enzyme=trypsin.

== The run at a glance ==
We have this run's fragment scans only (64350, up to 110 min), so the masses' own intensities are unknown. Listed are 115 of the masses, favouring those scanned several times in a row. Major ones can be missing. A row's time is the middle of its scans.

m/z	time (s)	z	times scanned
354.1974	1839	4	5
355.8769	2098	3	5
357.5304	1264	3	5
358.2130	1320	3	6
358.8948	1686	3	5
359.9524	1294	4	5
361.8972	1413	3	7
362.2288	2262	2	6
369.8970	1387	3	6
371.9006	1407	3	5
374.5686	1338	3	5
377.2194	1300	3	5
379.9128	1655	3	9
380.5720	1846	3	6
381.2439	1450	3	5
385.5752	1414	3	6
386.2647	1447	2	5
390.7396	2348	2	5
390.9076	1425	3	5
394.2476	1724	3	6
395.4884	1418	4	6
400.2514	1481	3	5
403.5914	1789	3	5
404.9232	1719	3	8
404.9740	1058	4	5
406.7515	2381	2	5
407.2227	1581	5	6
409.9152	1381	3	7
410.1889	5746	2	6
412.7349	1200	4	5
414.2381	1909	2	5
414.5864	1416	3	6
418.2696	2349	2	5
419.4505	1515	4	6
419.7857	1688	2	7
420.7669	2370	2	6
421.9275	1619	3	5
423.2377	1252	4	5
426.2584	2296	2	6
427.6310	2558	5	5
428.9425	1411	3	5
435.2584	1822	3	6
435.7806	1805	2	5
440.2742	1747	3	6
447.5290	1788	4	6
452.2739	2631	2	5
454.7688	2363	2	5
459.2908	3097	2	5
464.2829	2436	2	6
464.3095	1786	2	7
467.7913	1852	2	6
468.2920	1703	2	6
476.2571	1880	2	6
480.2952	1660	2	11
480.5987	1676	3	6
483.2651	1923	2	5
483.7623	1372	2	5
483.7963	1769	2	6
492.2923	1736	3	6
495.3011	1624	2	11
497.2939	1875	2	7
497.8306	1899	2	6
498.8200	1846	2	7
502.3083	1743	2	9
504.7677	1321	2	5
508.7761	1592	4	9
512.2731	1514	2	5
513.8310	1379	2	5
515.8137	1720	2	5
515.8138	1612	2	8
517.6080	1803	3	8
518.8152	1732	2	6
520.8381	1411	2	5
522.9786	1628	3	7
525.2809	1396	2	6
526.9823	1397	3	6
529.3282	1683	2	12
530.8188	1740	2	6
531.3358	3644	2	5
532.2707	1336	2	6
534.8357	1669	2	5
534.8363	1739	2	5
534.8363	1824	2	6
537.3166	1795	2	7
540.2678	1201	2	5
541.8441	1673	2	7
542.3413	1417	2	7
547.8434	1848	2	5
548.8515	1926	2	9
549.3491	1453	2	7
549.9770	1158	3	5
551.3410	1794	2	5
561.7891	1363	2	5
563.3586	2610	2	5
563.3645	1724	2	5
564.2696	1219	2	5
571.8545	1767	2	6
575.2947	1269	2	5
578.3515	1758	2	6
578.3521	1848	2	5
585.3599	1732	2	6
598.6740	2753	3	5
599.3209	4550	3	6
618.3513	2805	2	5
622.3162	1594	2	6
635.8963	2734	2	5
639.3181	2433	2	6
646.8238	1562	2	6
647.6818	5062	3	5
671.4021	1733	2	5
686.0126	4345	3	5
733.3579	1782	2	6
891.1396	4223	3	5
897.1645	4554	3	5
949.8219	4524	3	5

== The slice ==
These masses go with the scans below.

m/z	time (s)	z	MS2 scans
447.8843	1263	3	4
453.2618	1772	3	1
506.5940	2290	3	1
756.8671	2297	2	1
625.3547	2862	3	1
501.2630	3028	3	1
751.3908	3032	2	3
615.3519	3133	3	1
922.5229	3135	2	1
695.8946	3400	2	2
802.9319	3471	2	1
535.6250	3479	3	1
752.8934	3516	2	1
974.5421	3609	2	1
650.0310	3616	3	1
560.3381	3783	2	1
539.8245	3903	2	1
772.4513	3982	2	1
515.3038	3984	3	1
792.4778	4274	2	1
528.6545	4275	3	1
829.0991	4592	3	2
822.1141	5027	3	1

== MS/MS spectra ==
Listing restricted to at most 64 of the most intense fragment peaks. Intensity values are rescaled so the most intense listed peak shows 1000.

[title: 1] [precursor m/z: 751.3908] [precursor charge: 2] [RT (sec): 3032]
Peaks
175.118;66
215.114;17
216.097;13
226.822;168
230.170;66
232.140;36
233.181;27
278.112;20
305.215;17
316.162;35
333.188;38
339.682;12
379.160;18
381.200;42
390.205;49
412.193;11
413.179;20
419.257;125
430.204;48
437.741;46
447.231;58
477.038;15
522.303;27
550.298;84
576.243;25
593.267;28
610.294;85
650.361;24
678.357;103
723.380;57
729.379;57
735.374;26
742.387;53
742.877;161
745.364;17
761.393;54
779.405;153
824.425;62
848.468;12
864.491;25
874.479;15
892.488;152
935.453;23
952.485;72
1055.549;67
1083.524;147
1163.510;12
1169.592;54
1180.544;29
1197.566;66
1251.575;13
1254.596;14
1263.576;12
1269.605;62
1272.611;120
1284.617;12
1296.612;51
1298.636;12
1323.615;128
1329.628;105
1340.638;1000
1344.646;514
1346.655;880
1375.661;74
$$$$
Assignment: [TMTpro]-NMQTLYNTGR
Probability: 99%
Interpreted peaks: 175.118: y1 | 215.114: y2-NH3 | 232.140: y2 | 305.215: intact tag | 316.162: y3-NH3 | 333.188: y3 | 379.160: internal YNT | 419.257: b1 | 430.204: y4-NH3 | 447.231: y4 | 522.303: a2 | 550.298: b2 | 593.267: y5-NH3 | 610.294: y5 | 650.361: a3 | 678.357: b3 | 723.380: y6 | 742.387: parent-H2O 2+ | 742.877: parent-NH3 2+ | 761.393: b4-H2O | 779.405: b4 | 824.425: y7 | 864.491: a5 | 874.479: b5-H2O | 892.488: b5 | 935.453: y8-NH3 | 952.485: y8 | 1055.549: b6 | 1083.524: y9 | 1169.592: b7

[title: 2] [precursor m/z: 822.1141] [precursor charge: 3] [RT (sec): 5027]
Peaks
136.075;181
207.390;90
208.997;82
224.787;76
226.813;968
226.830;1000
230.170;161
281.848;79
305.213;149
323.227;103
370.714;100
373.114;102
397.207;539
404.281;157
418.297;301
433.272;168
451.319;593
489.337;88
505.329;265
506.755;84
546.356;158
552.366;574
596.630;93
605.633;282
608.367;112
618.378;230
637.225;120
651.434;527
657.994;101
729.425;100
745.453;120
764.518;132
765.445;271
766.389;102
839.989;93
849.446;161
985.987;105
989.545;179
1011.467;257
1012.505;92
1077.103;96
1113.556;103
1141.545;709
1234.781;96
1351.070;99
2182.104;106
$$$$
Assignment: [TMTpro]-VTPSC[Carbamidomethyl]YEPALDYIVTK[TMTpro]
Probability: 99%
Interpreted peaks: 136.075: Imm-Y | 305.213: intact tag | 397.207: internal PALD | 404.281: b1 | 451.319: y1 | 505.329: b2 | 552.366: y2 | 637.225: internal PSC[Carbamidomethyl]YE | 651.434: y3 | 764.518: y4 | 849.446: b5 | 1012.505: b6 | 1113.556: a7 | 1141.545: b7

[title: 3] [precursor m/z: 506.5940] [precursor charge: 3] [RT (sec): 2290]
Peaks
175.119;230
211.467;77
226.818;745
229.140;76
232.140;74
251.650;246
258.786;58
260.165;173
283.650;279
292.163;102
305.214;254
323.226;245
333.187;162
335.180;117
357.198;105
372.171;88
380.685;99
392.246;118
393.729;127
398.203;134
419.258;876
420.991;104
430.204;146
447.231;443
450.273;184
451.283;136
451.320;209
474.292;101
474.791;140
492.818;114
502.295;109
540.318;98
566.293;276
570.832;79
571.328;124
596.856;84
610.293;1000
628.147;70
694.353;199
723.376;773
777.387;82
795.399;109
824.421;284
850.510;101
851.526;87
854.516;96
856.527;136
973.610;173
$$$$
Against scan 1, the neutral mass is about 15.99 Da heavier. The peaks in common include that scan's b1, y1, y2, y3, y4, y5, y6 and y7. Moved by the same mass: scan 1's b2 to 566.293, b3 to 694.353, b4 to 795.399.
Assignment: [TMTpro]-NM[Oxidation]QTLYNTGR
Probability: 99%
Interpreted peaks: 175.119: y1 | 232.140: y2 | 305.214: intact tag | 333.187: y3 | 419.258: b1 | 430.204: y4-NH3 | 447.231: y4 | 502.295: b2-CH4SO | 566.293: b2 | 610.293: y5 | 694.353: b3 | 723.376: y6 | 777.387: b4-H2O | 795.399: b4 | 824.421: y7

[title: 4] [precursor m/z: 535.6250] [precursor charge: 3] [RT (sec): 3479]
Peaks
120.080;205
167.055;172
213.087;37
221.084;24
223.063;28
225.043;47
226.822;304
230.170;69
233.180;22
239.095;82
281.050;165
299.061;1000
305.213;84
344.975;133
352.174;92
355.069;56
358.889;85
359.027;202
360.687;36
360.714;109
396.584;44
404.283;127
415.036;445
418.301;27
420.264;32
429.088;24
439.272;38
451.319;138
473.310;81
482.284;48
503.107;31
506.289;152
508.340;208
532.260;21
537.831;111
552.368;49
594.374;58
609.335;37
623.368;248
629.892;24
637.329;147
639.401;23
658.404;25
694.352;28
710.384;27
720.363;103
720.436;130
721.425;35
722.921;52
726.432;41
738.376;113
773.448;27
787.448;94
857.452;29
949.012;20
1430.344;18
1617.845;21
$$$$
Assignment: [TMTpro]-SNMTFPDGK[TMTpro]
Probability: 99%
Interpreted peaks: 120.080: Imm-F | 305.213: intact tag | 360.714: y4 2+ | 451.319: y1 | 506.289: b2 | 508.340: y2 | 609.335: a3 | 623.368: y3 | 637.329: b3 | 710.384: a4 | 720.363: b4-H2O | 738.376: b4

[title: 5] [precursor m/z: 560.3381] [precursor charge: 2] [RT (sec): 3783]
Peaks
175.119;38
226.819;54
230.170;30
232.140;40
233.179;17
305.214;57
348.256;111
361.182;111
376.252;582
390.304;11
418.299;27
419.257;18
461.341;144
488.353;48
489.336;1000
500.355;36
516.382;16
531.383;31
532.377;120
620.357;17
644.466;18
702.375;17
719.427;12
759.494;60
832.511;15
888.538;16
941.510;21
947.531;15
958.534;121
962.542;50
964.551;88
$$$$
Assignment: [TMTpro]-LLLDEGR
Probability: 45%
Close rivals: [TMTpro]-LIIDEGR, probability 45%
Mass alone cannot separate the I and L versions.
Interpreted peaks, assuming the first: 175.119: y1 | 232.140: y2 | 305.214: intact tag | 361.182: y3 | 390.304: a1 | 418.299: b1 | 531.383: b2 | 644.466: b3 | 702.375: y6 | 759.494: b4 | 888.538: b5

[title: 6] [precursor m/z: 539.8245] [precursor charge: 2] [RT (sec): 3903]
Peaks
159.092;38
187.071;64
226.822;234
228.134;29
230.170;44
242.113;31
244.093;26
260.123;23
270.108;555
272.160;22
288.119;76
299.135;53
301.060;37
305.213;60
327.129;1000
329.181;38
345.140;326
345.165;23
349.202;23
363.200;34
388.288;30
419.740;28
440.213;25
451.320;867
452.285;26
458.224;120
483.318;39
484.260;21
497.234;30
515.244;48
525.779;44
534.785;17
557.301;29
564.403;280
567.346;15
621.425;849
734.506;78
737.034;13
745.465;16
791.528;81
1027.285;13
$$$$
Assignment: [Acetyl]-ASSNLIK[TMTpro]
Probability: 85%
Interpreted peaks: 260.123: a3 | 270.108: b3-H2O | 288.119: b3 | 305.213: intact tag | 451.320: y1 | 497.234: b5-H2O | 515.244: b5 | 564.403: y2 | 791.528: y4

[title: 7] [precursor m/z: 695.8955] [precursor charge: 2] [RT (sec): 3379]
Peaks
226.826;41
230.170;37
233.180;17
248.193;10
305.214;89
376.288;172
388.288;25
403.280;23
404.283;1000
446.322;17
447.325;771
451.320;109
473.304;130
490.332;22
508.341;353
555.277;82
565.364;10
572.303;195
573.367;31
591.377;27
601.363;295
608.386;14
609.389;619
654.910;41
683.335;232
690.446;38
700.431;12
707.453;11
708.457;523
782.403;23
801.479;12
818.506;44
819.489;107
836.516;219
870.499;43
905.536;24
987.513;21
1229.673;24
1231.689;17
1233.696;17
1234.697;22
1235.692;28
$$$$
Assignment: [TMTpro]-VC[Trioxidation]QVTGK[TMTpro]
Probability: 90%
Interpreted peaks: 305.214: intact tag | 376.288: a1 | 404.283: b1 | 451.320: y1 | 490.332: y2-H2O | 508.341: y2 | 555.277: b2 | 591.377: y3-H2O | 609.389: y3 | 683.335: b3 | 690.446: y4-H2O | 708.457: y4 | 782.403: b4 | 818.506: y5-H2O | 819.489: y5-NH3 | 836.516: y5 | 987.513: y6

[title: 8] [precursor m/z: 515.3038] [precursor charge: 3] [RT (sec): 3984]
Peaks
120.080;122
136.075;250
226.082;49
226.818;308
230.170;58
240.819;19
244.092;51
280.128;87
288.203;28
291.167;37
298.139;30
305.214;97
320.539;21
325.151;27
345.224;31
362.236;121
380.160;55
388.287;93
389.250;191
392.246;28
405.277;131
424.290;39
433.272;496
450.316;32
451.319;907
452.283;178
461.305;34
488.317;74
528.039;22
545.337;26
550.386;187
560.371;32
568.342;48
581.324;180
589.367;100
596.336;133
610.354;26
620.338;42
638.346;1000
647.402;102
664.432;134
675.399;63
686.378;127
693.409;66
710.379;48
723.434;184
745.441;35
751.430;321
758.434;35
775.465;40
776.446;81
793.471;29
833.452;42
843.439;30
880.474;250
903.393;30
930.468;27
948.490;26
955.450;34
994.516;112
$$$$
Assignment: [TMTpro]-FEGIENVK[TMTpro]
Probability: 99%
Interpreted peaks: 120.080: Imm-F | 226.082: internal EN-H2O | 244.092: internal EN | 305.214: intact tag | 424.290: a1 | 451.319: y1 | 452.283: b1 | 550.386: y2 | 581.324: b2 | 610.354: a3 | 620.338: b3-H2O | 638.346: b3 | 647.402: y3-NH3 | 664.432: y3 | 723.434: a4 | 751.430: b4 | 775.465: y4-H2O | 776.446: y4-NH3 | 793.471: y4 | 880.474: b5 | 994.516: b6

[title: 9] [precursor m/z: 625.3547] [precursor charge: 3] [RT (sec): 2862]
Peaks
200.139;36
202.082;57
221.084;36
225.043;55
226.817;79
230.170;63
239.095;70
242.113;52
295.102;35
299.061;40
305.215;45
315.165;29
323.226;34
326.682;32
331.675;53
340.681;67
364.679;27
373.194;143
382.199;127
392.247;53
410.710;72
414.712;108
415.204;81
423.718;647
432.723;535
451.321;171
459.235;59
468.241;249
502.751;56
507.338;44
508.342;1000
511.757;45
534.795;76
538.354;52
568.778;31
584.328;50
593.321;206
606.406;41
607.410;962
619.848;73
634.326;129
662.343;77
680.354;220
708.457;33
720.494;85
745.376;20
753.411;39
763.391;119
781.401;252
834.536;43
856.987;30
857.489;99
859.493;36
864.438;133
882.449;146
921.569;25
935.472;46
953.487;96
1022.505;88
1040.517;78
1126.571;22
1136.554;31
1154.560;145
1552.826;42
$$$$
Assignment: [TMTpro]-SSNSTTASNIVGK[TMTpro]
Probability: 99%
Interpreted peaks: 202.082: internal SN | 305.215: intact tag | 315.165: internal SNI | 392.247: b1 | 451.321: y1 | 508.342: y2 | 593.321: b3 | 607.410: y3 | 662.343: b4-H2O | 680.354: b4 | 720.494: y4 | 753.411: a5 | 763.391: b5-H2O | 781.401: b5 | 834.536: y5 | 864.438: b6-H2O | 882.449: b6 | 921.569: y6 | 935.472: b7-H2O | 953.487: b7 | 1022.505: b8-H2O | 1040.517: b8 | 1126.571: a9 | 1136.554: b9-H2O | 1154.560: b9

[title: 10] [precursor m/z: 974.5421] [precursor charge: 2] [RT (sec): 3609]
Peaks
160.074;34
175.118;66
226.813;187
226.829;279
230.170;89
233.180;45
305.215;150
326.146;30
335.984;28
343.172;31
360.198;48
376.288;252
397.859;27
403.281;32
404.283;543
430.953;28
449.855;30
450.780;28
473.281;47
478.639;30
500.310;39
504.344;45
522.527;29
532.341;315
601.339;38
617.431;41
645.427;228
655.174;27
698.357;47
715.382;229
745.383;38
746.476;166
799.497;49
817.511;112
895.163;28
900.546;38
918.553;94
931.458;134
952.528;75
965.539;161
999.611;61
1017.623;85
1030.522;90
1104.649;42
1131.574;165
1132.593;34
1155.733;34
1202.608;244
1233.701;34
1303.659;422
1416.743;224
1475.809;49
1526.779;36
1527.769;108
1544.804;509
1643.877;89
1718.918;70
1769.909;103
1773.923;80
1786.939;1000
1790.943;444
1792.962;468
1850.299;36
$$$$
Assignment: [TMTpro]-VQLTATVSENQLGQR
Probability: 99%
Interpreted peaks: 175.118: y1 | 305.215: intact tag | 343.172: y3-NH3 | 360.198: y3 | 376.288: a1 | 404.283: b1 | 473.281: y4 | 504.344: a2 | 532.341: b2 | 601.339: y5 | 617.431: a3 | 645.427: b3 | 698.357: y6-NH3 | 715.382: y6 | 746.476: b4 | 799.497: b5-H2O | 817.511: b5 | 900.546: b6-H2O | 918.553: b6 | 931.458: y8 | 965.539: parent-H2O 2+ | 999.611: b7-H2O | 1017.623: b7 | 1030.522: y9 | 1104.649: b8 | 1131.574: y10 | 1202.608: y11 | 1233.701: b9 | 1303.659: y12 | 1416.743: y13 | 1475.809: b11 | 1526.779: y14-H2O | 1527.769: y14-NH3 | 1544.804: y14

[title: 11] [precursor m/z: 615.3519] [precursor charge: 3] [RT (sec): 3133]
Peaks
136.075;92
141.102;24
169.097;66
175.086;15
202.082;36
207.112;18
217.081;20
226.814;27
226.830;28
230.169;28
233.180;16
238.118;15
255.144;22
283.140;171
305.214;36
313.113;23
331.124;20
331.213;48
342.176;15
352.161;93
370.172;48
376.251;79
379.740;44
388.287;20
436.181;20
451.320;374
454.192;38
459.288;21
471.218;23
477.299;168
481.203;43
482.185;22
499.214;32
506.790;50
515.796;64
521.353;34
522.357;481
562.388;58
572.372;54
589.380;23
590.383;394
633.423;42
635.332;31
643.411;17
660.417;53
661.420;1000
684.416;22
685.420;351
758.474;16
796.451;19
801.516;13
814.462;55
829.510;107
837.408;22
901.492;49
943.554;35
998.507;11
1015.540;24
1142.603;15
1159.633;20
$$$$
Assignment: [TMTpro]-ATIAPANSEYAK[TMTpro]
Probability: 99%
Interpreted peaks: 136.075: Imm-Y | 141.102: internal AP-CO | 169.097: internal AP | 202.082: internal NS | 217.081: internal SE | 283.140: internal PAN | 305.214: intact tag | 313.113: internal NSE-H2O | 331.124: internal NSE | 370.172: internal PANS | 376.251: b1 | 451.320: y1 | 459.288: b2-H2O | 477.299: b2 | 499.214: internal PANSE | 522.357: y2 | 562.388: a3 | 572.372: b3-H2O | 590.383: b3 | 633.423: a4 | 643.411: b4-H2O | 661.420: b4 | 685.420: y3 | 758.474: b5 | 796.451: y4-H2O | 801.516: a6 | 814.462: y4 | 829.510: b6 | 901.492: y5 | 943.554: b7 | 998.507: y6-NH3 | 1015.540: y6 | 1142.603: b9-NH3 | 1159.633: b9

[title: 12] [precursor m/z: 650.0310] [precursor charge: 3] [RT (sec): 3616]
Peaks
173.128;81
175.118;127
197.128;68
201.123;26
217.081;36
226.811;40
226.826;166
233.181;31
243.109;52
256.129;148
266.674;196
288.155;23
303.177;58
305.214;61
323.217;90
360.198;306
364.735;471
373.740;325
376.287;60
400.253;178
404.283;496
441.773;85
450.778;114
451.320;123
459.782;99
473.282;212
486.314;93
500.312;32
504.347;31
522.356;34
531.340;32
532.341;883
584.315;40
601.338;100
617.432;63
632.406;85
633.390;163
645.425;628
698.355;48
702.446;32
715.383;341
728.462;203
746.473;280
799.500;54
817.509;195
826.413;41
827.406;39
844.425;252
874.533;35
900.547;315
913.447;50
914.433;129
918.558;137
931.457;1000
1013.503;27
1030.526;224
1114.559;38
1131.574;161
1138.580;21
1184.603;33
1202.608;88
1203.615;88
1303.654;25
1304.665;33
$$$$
The same neutral mass as scan 10, at another charge and at about the same time. Recurring here: scan 10's y4, y5, y6, y8, y9, y10, y11 and y12.
Assignment: [TMTpro]-VQLTATVSENQLGQR
Probability: 99%
Interpreted peaks: 173.128: internal TV-CO | 175.118: y1 | 201.123: internal TV | 217.081: internal SE | 243.109: internal NQ | 288.155: internal TVS | 303.177: y2 | 305.214: intact tag | 360.198: y3 | 376.287: a1 | 404.283: b1 | 473.282: y4 | 504.347: a2 | 532.341: b2 | 584.315: y5-NH3 | 601.338: y5 | 617.432: a3 | 645.425: b3 | 698.355: y6-NH3 | 715.383: y6 | 728.462: b4-H2O | 746.473: b4 | 799.500: b5-H2O | 817.509: b5 | 826.413: y7-H2O | 827.406: y7-NH3 | 844.425: y7 | 900.547: b6-H2O | 913.447: y8-H2O | 914.433: y8-NH3 | 918.558: b6 | 931.457: y8 | 1013.503: y9-NH3 | 1030.526: y9 | 1131.574: y10 | 1184.603: y11-H2O | 1202.608: y11 | 1203.615: y11 M+1 | 1303.654: y12 | 1304.665: y12 M+1

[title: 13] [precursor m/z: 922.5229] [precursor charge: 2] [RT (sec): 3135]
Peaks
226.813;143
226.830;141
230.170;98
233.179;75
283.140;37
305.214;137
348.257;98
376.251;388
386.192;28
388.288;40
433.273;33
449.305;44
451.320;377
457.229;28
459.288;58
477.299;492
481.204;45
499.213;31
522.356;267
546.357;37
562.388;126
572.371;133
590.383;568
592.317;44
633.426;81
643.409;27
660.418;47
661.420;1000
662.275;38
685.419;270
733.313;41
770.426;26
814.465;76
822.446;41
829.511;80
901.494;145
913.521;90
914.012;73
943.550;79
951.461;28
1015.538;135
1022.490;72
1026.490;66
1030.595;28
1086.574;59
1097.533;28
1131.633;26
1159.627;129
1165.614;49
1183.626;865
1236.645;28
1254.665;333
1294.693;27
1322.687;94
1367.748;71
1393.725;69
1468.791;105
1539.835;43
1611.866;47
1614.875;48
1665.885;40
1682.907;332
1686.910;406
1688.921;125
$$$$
The same neutral mass as scan 11, at another charge and at about the same time. The peaks in common include scan 11's b7, b9, y1, y2, y3, y4, y5 and y6.
Assignment: [TMTpro]-ATIAPANSEYAK[TMTpro]
Probability: 99%
Interpreted peaks: 283.140: internal PAN | 305.214: intact tag | 348.257: a1 | 376.251: b1 | 449.305: a2 | 451.320: y1 | 459.288: b2-H2O | 477.299: b2 | 499.213: internal PANSE | 522.356: y2 | 562.388: a3 | 572.371: b3-H2O | 590.383: b3 | 592.317: y8 2+ | 633.426: a4 | 643.409: b4-H2O | 661.420: b4 | 662.275: internal PANSEY | 685.419: y3 | 814.465: y4 | 829.511: b6 | 901.494: y5 | 913.521: parent-H2O 2+ | 914.012: parent-NH3 2+ | 943.550: b7 | 1015.538: y6 | 1086.574: y7 | 1131.633: a9 | 1159.627: b9 | 1165.614: y8-H2O | 1183.626: y8 | 1236.645: y9-H2O | 1254.665: y9 | 1294.693: a10 | 1322.687: b10 | 1367.748: y10 | 1393.725: b11 | 1468.791: y11

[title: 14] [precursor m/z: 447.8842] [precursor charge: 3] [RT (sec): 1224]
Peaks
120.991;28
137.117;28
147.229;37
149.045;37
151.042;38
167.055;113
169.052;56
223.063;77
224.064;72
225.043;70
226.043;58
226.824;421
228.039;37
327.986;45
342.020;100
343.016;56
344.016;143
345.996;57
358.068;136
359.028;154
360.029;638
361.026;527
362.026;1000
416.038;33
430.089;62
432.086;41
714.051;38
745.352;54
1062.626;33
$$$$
Assignment: not identified

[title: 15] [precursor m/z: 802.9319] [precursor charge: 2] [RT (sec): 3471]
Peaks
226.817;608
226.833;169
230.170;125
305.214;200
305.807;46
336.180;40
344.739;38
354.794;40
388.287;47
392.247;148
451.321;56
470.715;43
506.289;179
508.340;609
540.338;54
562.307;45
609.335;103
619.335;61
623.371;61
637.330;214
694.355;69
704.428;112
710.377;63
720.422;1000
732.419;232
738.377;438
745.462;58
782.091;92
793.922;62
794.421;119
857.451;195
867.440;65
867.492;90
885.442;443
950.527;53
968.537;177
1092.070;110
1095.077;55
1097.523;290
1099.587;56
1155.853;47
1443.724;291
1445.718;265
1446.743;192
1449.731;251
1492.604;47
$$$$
The same neutral mass as scan 4, at another charge and at about the same time. The peaks in common include that scan's b2, b3, b4, y1, y2 and y3.
Assignment: [TMTpro]-SNMTFPDGK[TMTpro]
Probability: 99%
Interpreted peaks: 305.214: intact tag | 392.247: b1 | 451.321: y1 | 506.289: b2 | 508.340: y2 | 609.335: a3 | 623.371: y3 | 637.330: b3 | 720.422: y4 | 738.377: b4 | 793.922: parent-H2O 2+ | 794.421: parent-NH3 2+ | 857.451: a5 | 867.440: b5-H2O | 867.492: y5 | 885.442: b5 | 950.527: y6-H2O | 968.537: y6 | 1097.523: b7 | 1099.587: y7

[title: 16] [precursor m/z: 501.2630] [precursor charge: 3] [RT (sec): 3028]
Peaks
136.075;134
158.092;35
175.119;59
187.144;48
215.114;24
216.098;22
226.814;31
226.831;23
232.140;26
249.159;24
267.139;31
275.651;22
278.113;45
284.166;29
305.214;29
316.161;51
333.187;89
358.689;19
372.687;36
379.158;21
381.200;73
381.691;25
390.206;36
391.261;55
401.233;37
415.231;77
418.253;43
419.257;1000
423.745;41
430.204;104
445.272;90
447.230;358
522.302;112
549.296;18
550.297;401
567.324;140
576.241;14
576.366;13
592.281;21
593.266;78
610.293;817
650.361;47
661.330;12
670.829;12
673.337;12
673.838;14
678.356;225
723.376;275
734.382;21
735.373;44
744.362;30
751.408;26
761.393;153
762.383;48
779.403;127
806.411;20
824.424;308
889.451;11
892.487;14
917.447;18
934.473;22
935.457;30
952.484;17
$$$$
Same neutral mass as scan 1, in a different charge state and at about the same time. Recurring here: that scan's y1, y2, y3, y4, y5, y6, y7 and y8.
Assignment: [TMTpro]-NMQTLYNTGR
Probability: 99%
Interpreted peaks: 136.075: Imm-Y | 158.092: y1-NH3 | 175.119: y1 | 215.114: y2-NH3 | 216.098: internal NT | 232.140: y2 | 278.113: internal YN | 305.214: intact tag | 316.161: y3-NH3 | 333.187: y3 | 379.158: internal YNT | 391.261: a1 | 419.257: b1 | 430.204: y4-NH3 | 447.230: y4 | 522.302: a2 | 550.297: b2 | 592.281: y5-H2O | 593.266: y5-NH3 | 610.293: y5 | 650.361: a3 | 661.330: b3-NH3 | 678.356: b3 | 723.376: y6 | 751.408: a4 | 761.393: b4-H2O | 762.383: b4-NH3 | 779.403: b4 | 806.411: y7-H2O | 824.424: y7 | 892.487: b5 | 934.473: y8-H2O | 935.457: y8-NH3 | 952.484: y8

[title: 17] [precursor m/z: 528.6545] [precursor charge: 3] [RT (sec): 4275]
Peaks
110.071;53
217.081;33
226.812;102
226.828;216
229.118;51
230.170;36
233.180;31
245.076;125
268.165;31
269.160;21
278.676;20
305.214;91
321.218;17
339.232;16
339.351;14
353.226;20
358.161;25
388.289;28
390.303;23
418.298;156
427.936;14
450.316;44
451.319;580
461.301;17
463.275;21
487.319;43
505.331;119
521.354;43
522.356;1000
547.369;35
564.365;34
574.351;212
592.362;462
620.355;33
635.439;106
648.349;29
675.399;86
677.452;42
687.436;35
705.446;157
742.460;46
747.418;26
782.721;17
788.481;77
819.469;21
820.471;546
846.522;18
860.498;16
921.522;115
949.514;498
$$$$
Assignment: [TMTpro]-LSSIDEIAK[TMTpro]
Probability: 99%
Interpreted peaks: 217.081: internal DE-CO | 229.118: internal ID | 245.076: internal DE | 305.214: intact tag | 358.161: internal IDE | 390.303: a1 | 418.298: b1 | 451.319: y1 | 487.319: b2-H2O | 505.331: b2 | 522.356: y2 | 564.365: a3 | 574.351: b3-H2O | 592.362: b3 | 635.439: y3 | 677.452: a4 | 687.436: b4-H2O | 705.446: b4 | 820.471: b5 | 921.522: a6 | 949.514: b6

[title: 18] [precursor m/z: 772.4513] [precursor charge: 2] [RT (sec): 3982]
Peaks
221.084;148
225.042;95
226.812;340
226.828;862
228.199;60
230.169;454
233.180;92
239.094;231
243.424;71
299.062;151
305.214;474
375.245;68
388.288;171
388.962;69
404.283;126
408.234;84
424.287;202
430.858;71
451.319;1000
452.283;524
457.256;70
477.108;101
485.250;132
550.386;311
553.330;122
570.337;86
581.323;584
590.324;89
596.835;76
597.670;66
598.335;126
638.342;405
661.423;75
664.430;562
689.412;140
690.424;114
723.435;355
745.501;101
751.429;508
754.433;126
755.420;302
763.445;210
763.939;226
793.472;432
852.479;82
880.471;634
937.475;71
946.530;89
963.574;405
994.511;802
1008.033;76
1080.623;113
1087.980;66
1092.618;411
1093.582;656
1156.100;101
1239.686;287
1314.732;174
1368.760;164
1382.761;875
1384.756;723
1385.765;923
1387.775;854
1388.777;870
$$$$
Same neutral mass as scan 8, in a different charge state and at about the same time. Shared peaks include scan 8's b3, b4, b5, b6, y1, y2, y3 and y4.
Assignment: [TMTpro]-FEGIENVK[TMTpro]
Probability: 99%
Interpreted peaks: 305.214: intact tag | 424.287: a1 | 451.319: y1 | 452.283: b1 | 550.386: y2 | 553.330: a2 | 581.323: b2 | 638.342: b3 | 664.430: y3 | 723.435: a4 | 751.429: b4 | 763.445: parent-H2O 2+ | 763.939: parent-NH3 2+ | 793.472: y4 | 852.479: a5 | 880.471: b5 | 963.574: y6 | 994.511: b6 | 1092.618: y7 | 1093.582: b7

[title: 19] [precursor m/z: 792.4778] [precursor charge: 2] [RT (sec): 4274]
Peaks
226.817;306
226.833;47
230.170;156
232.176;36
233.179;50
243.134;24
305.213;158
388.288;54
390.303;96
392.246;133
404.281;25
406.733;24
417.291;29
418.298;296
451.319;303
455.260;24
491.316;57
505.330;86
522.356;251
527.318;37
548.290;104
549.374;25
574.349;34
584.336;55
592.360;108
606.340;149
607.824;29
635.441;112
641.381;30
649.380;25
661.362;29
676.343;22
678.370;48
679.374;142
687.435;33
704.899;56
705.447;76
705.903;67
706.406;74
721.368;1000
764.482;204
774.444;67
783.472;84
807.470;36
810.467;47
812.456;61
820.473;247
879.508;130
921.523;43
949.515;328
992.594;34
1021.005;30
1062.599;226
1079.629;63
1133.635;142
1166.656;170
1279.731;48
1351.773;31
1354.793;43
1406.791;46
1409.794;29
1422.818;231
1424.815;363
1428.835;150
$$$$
The same neutral mass as scan 17, in a different charge state and at about the same time. Recurring here: scan 17's b2, b3, b4, b5, b6, y1, y2 and y3.
Assignment: [TMTpro]-LSSIDEIAK[TMTpro]
Probability: 99%
Interpreted peaks: 243.134: internal EI | 305.213: intact tag | 390.303: a1 | 418.298: b1 | 451.319: y1 | 505.330: b2 | 522.356: y2 | 574.349: b3-H2O | 592.360: b3 | 635.441: y3 | 687.435: b4-H2O | 705.447: b4 | 764.482: y4 | 783.472: parent-H2O 2+ | 820.473: b5 | 879.508: y5 | 921.523: a6 | 949.515: b6 | 992.594: y6 | 1062.599: b7 | 1079.629: y7 | 1133.635: b8 | 1166.656: y8

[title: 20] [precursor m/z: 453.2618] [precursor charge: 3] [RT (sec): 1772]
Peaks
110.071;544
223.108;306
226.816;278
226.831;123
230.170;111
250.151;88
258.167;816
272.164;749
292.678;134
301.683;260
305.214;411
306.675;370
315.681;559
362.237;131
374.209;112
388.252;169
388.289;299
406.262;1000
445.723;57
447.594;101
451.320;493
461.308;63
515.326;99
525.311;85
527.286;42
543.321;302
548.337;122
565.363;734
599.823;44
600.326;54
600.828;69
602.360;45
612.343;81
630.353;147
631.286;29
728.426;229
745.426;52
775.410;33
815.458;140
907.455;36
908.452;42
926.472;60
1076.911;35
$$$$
Assignment: [TMTpro]-GGPGGYGGK[TMTpro]
Probability: 70%
Interpreted peaks: 305.214: intact tag | 362.237: b1 | 451.320: y1 | 548.337: y3-NH3 | 565.363: y3 | 602.360: a5 | 612.343: b5-H2O | 630.353: b5 | 728.426: y4 | 775.410: b6-H2O | 907.455: b8

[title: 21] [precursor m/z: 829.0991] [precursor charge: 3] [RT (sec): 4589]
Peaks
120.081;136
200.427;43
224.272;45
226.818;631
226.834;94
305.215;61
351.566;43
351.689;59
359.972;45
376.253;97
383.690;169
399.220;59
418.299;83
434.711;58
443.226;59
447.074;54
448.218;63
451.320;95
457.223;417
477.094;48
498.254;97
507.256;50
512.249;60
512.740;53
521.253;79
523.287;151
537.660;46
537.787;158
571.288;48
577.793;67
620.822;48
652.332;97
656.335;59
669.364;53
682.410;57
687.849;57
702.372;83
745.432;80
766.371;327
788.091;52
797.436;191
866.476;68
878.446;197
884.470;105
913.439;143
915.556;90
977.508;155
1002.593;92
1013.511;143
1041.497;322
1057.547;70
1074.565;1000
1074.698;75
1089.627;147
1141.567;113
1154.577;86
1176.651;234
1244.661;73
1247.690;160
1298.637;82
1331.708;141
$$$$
Assignment: [TMTpro]-AM[Oxidation]ENFQISGIPVGANQSFVR
Probability: 99%
Interpreted peaks: 120.081: Imm-F | 305.215: intact tag | 376.253: b1 | 523.287: b2 | 537.787: y10 2+ | 652.332: b3 | 702.372: b4-CH4SO | 766.371: b4 | 878.446: y8 | 913.439: b5 | 977.508: y9 | 1041.497: b6 | 1057.547: y10-NH3 | 1074.565: y10 | 1154.577: b7 | 1244.661: y12 | 1298.637: b9 | 1331.708: y13
Further peaks fit a co-eluting peptide: [TMTpro]-ITYDSEQVASSSSGALITVVR (3+, m/z 829.78): 682.410: b3 | 797.436: b4 | 884.470: b5 | 915.556: y9 | 1002.593: y10 | 1013.511: b6 | 1089.627: y11 | 1141.567: b7 | 1176.651: y12 | 1247.690: y13

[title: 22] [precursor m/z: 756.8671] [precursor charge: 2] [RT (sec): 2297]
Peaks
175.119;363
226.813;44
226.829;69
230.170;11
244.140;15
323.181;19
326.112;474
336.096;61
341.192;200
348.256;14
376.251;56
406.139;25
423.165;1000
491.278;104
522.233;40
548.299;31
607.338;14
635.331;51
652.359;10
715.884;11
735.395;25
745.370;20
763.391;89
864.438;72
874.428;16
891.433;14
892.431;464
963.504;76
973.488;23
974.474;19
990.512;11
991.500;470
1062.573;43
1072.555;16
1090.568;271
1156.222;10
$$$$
Assignment: [TMTpro]-ADGSQEVVPC[Trioxidation]R
Probability: 90%
Interpreted peaks: 175.119: y1 | 326.112: y2 | 348.256: a1 | 376.251: b1 | 406.139: y3-NH3 | 423.165: y3 | 491.278: b2 | 522.233: y4 | 548.299: b3 | 607.338: a4 | 635.331: b4 | 735.395: a5 | 763.391: b5 | 864.438: a6 | 874.428: b6-H2O | 892.431: b6 | 963.504: a7 | 973.488: b7-H2O | 974.474: b7-NH3 | 991.500: b7 | 1062.573: a8 | 1072.555: b8-H2O | 1090.568: b8

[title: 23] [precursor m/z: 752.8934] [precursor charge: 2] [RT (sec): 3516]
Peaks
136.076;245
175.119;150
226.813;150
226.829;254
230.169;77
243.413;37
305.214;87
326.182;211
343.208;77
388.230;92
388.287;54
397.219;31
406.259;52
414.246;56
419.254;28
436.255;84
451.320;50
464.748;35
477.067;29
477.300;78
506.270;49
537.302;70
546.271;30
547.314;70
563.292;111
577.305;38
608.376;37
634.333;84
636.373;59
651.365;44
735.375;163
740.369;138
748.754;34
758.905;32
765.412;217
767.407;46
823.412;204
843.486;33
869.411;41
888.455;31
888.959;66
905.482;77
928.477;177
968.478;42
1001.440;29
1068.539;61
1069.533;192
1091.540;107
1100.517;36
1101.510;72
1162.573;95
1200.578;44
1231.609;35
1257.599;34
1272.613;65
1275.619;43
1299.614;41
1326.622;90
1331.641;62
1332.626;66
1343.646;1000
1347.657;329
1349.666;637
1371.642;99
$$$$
Assignment: [TMTpro]-MTVEYYAPAR
Probability: 99%
Interpreted peaks: 136.076: Imm-Y | 175.119: y1 | 305.214: intact tag | 326.182: y3-NH3 | 343.208: y3 | 397.219: y4-NH3 | 414.246: y4 | 436.255: b1 | 537.302: b2 | 577.305: y5 | 608.376: a3 | 636.373: b3 | 740.369: y6 | 765.412: b4 | 869.411: y7 | 928.477: b5 | 968.478: y8 | 1069.533: y9 | 1091.540: b6 | 1162.573: b7

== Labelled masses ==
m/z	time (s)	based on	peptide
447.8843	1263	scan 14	unknown
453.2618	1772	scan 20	[TMTpro]-GGPGGYGGK[TMTpro] (uncertain)
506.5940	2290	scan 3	[TMTpro]-NM[Oxidation]QTLYNTGR
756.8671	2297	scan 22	[TMTpro]-ADGSQEVVPC[Trioxidation]R
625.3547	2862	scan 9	[TMTpro]-SSNSTTASNIVGK[TMTpro]
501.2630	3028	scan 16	[TMTpro]-NMQTLYNTGR
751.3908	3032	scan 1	[TMTpro]-NMQTLYNTGR
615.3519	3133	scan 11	[TMTpro]-ATIAPANSEYAK[TMTpro]
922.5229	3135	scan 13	[TMTpro]-ATIAPANSEYAK[TMTpro]
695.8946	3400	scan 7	[TMTpro]-VC[Trioxidation]QVTGK[TMTpro]
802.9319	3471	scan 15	[TMTpro]-SNMTFPDGK[TMTpro]
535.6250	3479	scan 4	[TMTpro]-SNMTFPDGK[TMTpro]
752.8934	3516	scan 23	[TMTpro]-MTVEYYAPAR
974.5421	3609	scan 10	[TMTpro]-VQLTATVSENQLGQR
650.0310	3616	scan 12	[TMTpro]-VQLTATVSENQLGQR
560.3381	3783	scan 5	[TMTpro]-LLLDEGR (I or L uncertain)
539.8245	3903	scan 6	[Acetyl]-ASSNLIK[TMTpro]
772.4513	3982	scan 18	[TMTpro]-FEGIENVK[TMTpro]
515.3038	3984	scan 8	[TMTpro]-FEGIENVK[TMTpro]
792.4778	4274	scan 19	[TMTpro]-LSSIDEIAK[TMTpro]
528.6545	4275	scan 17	[TMTpro]-LSSIDEIAK[TMTpro]
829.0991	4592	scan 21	[TMTpro]-AM[Oxidation]ENFQISGIPVGANQSFVR
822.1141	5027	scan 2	[TMTpro]-VTPSC[Carbamidomethyl]YEPALDYIVTK[TMTpro]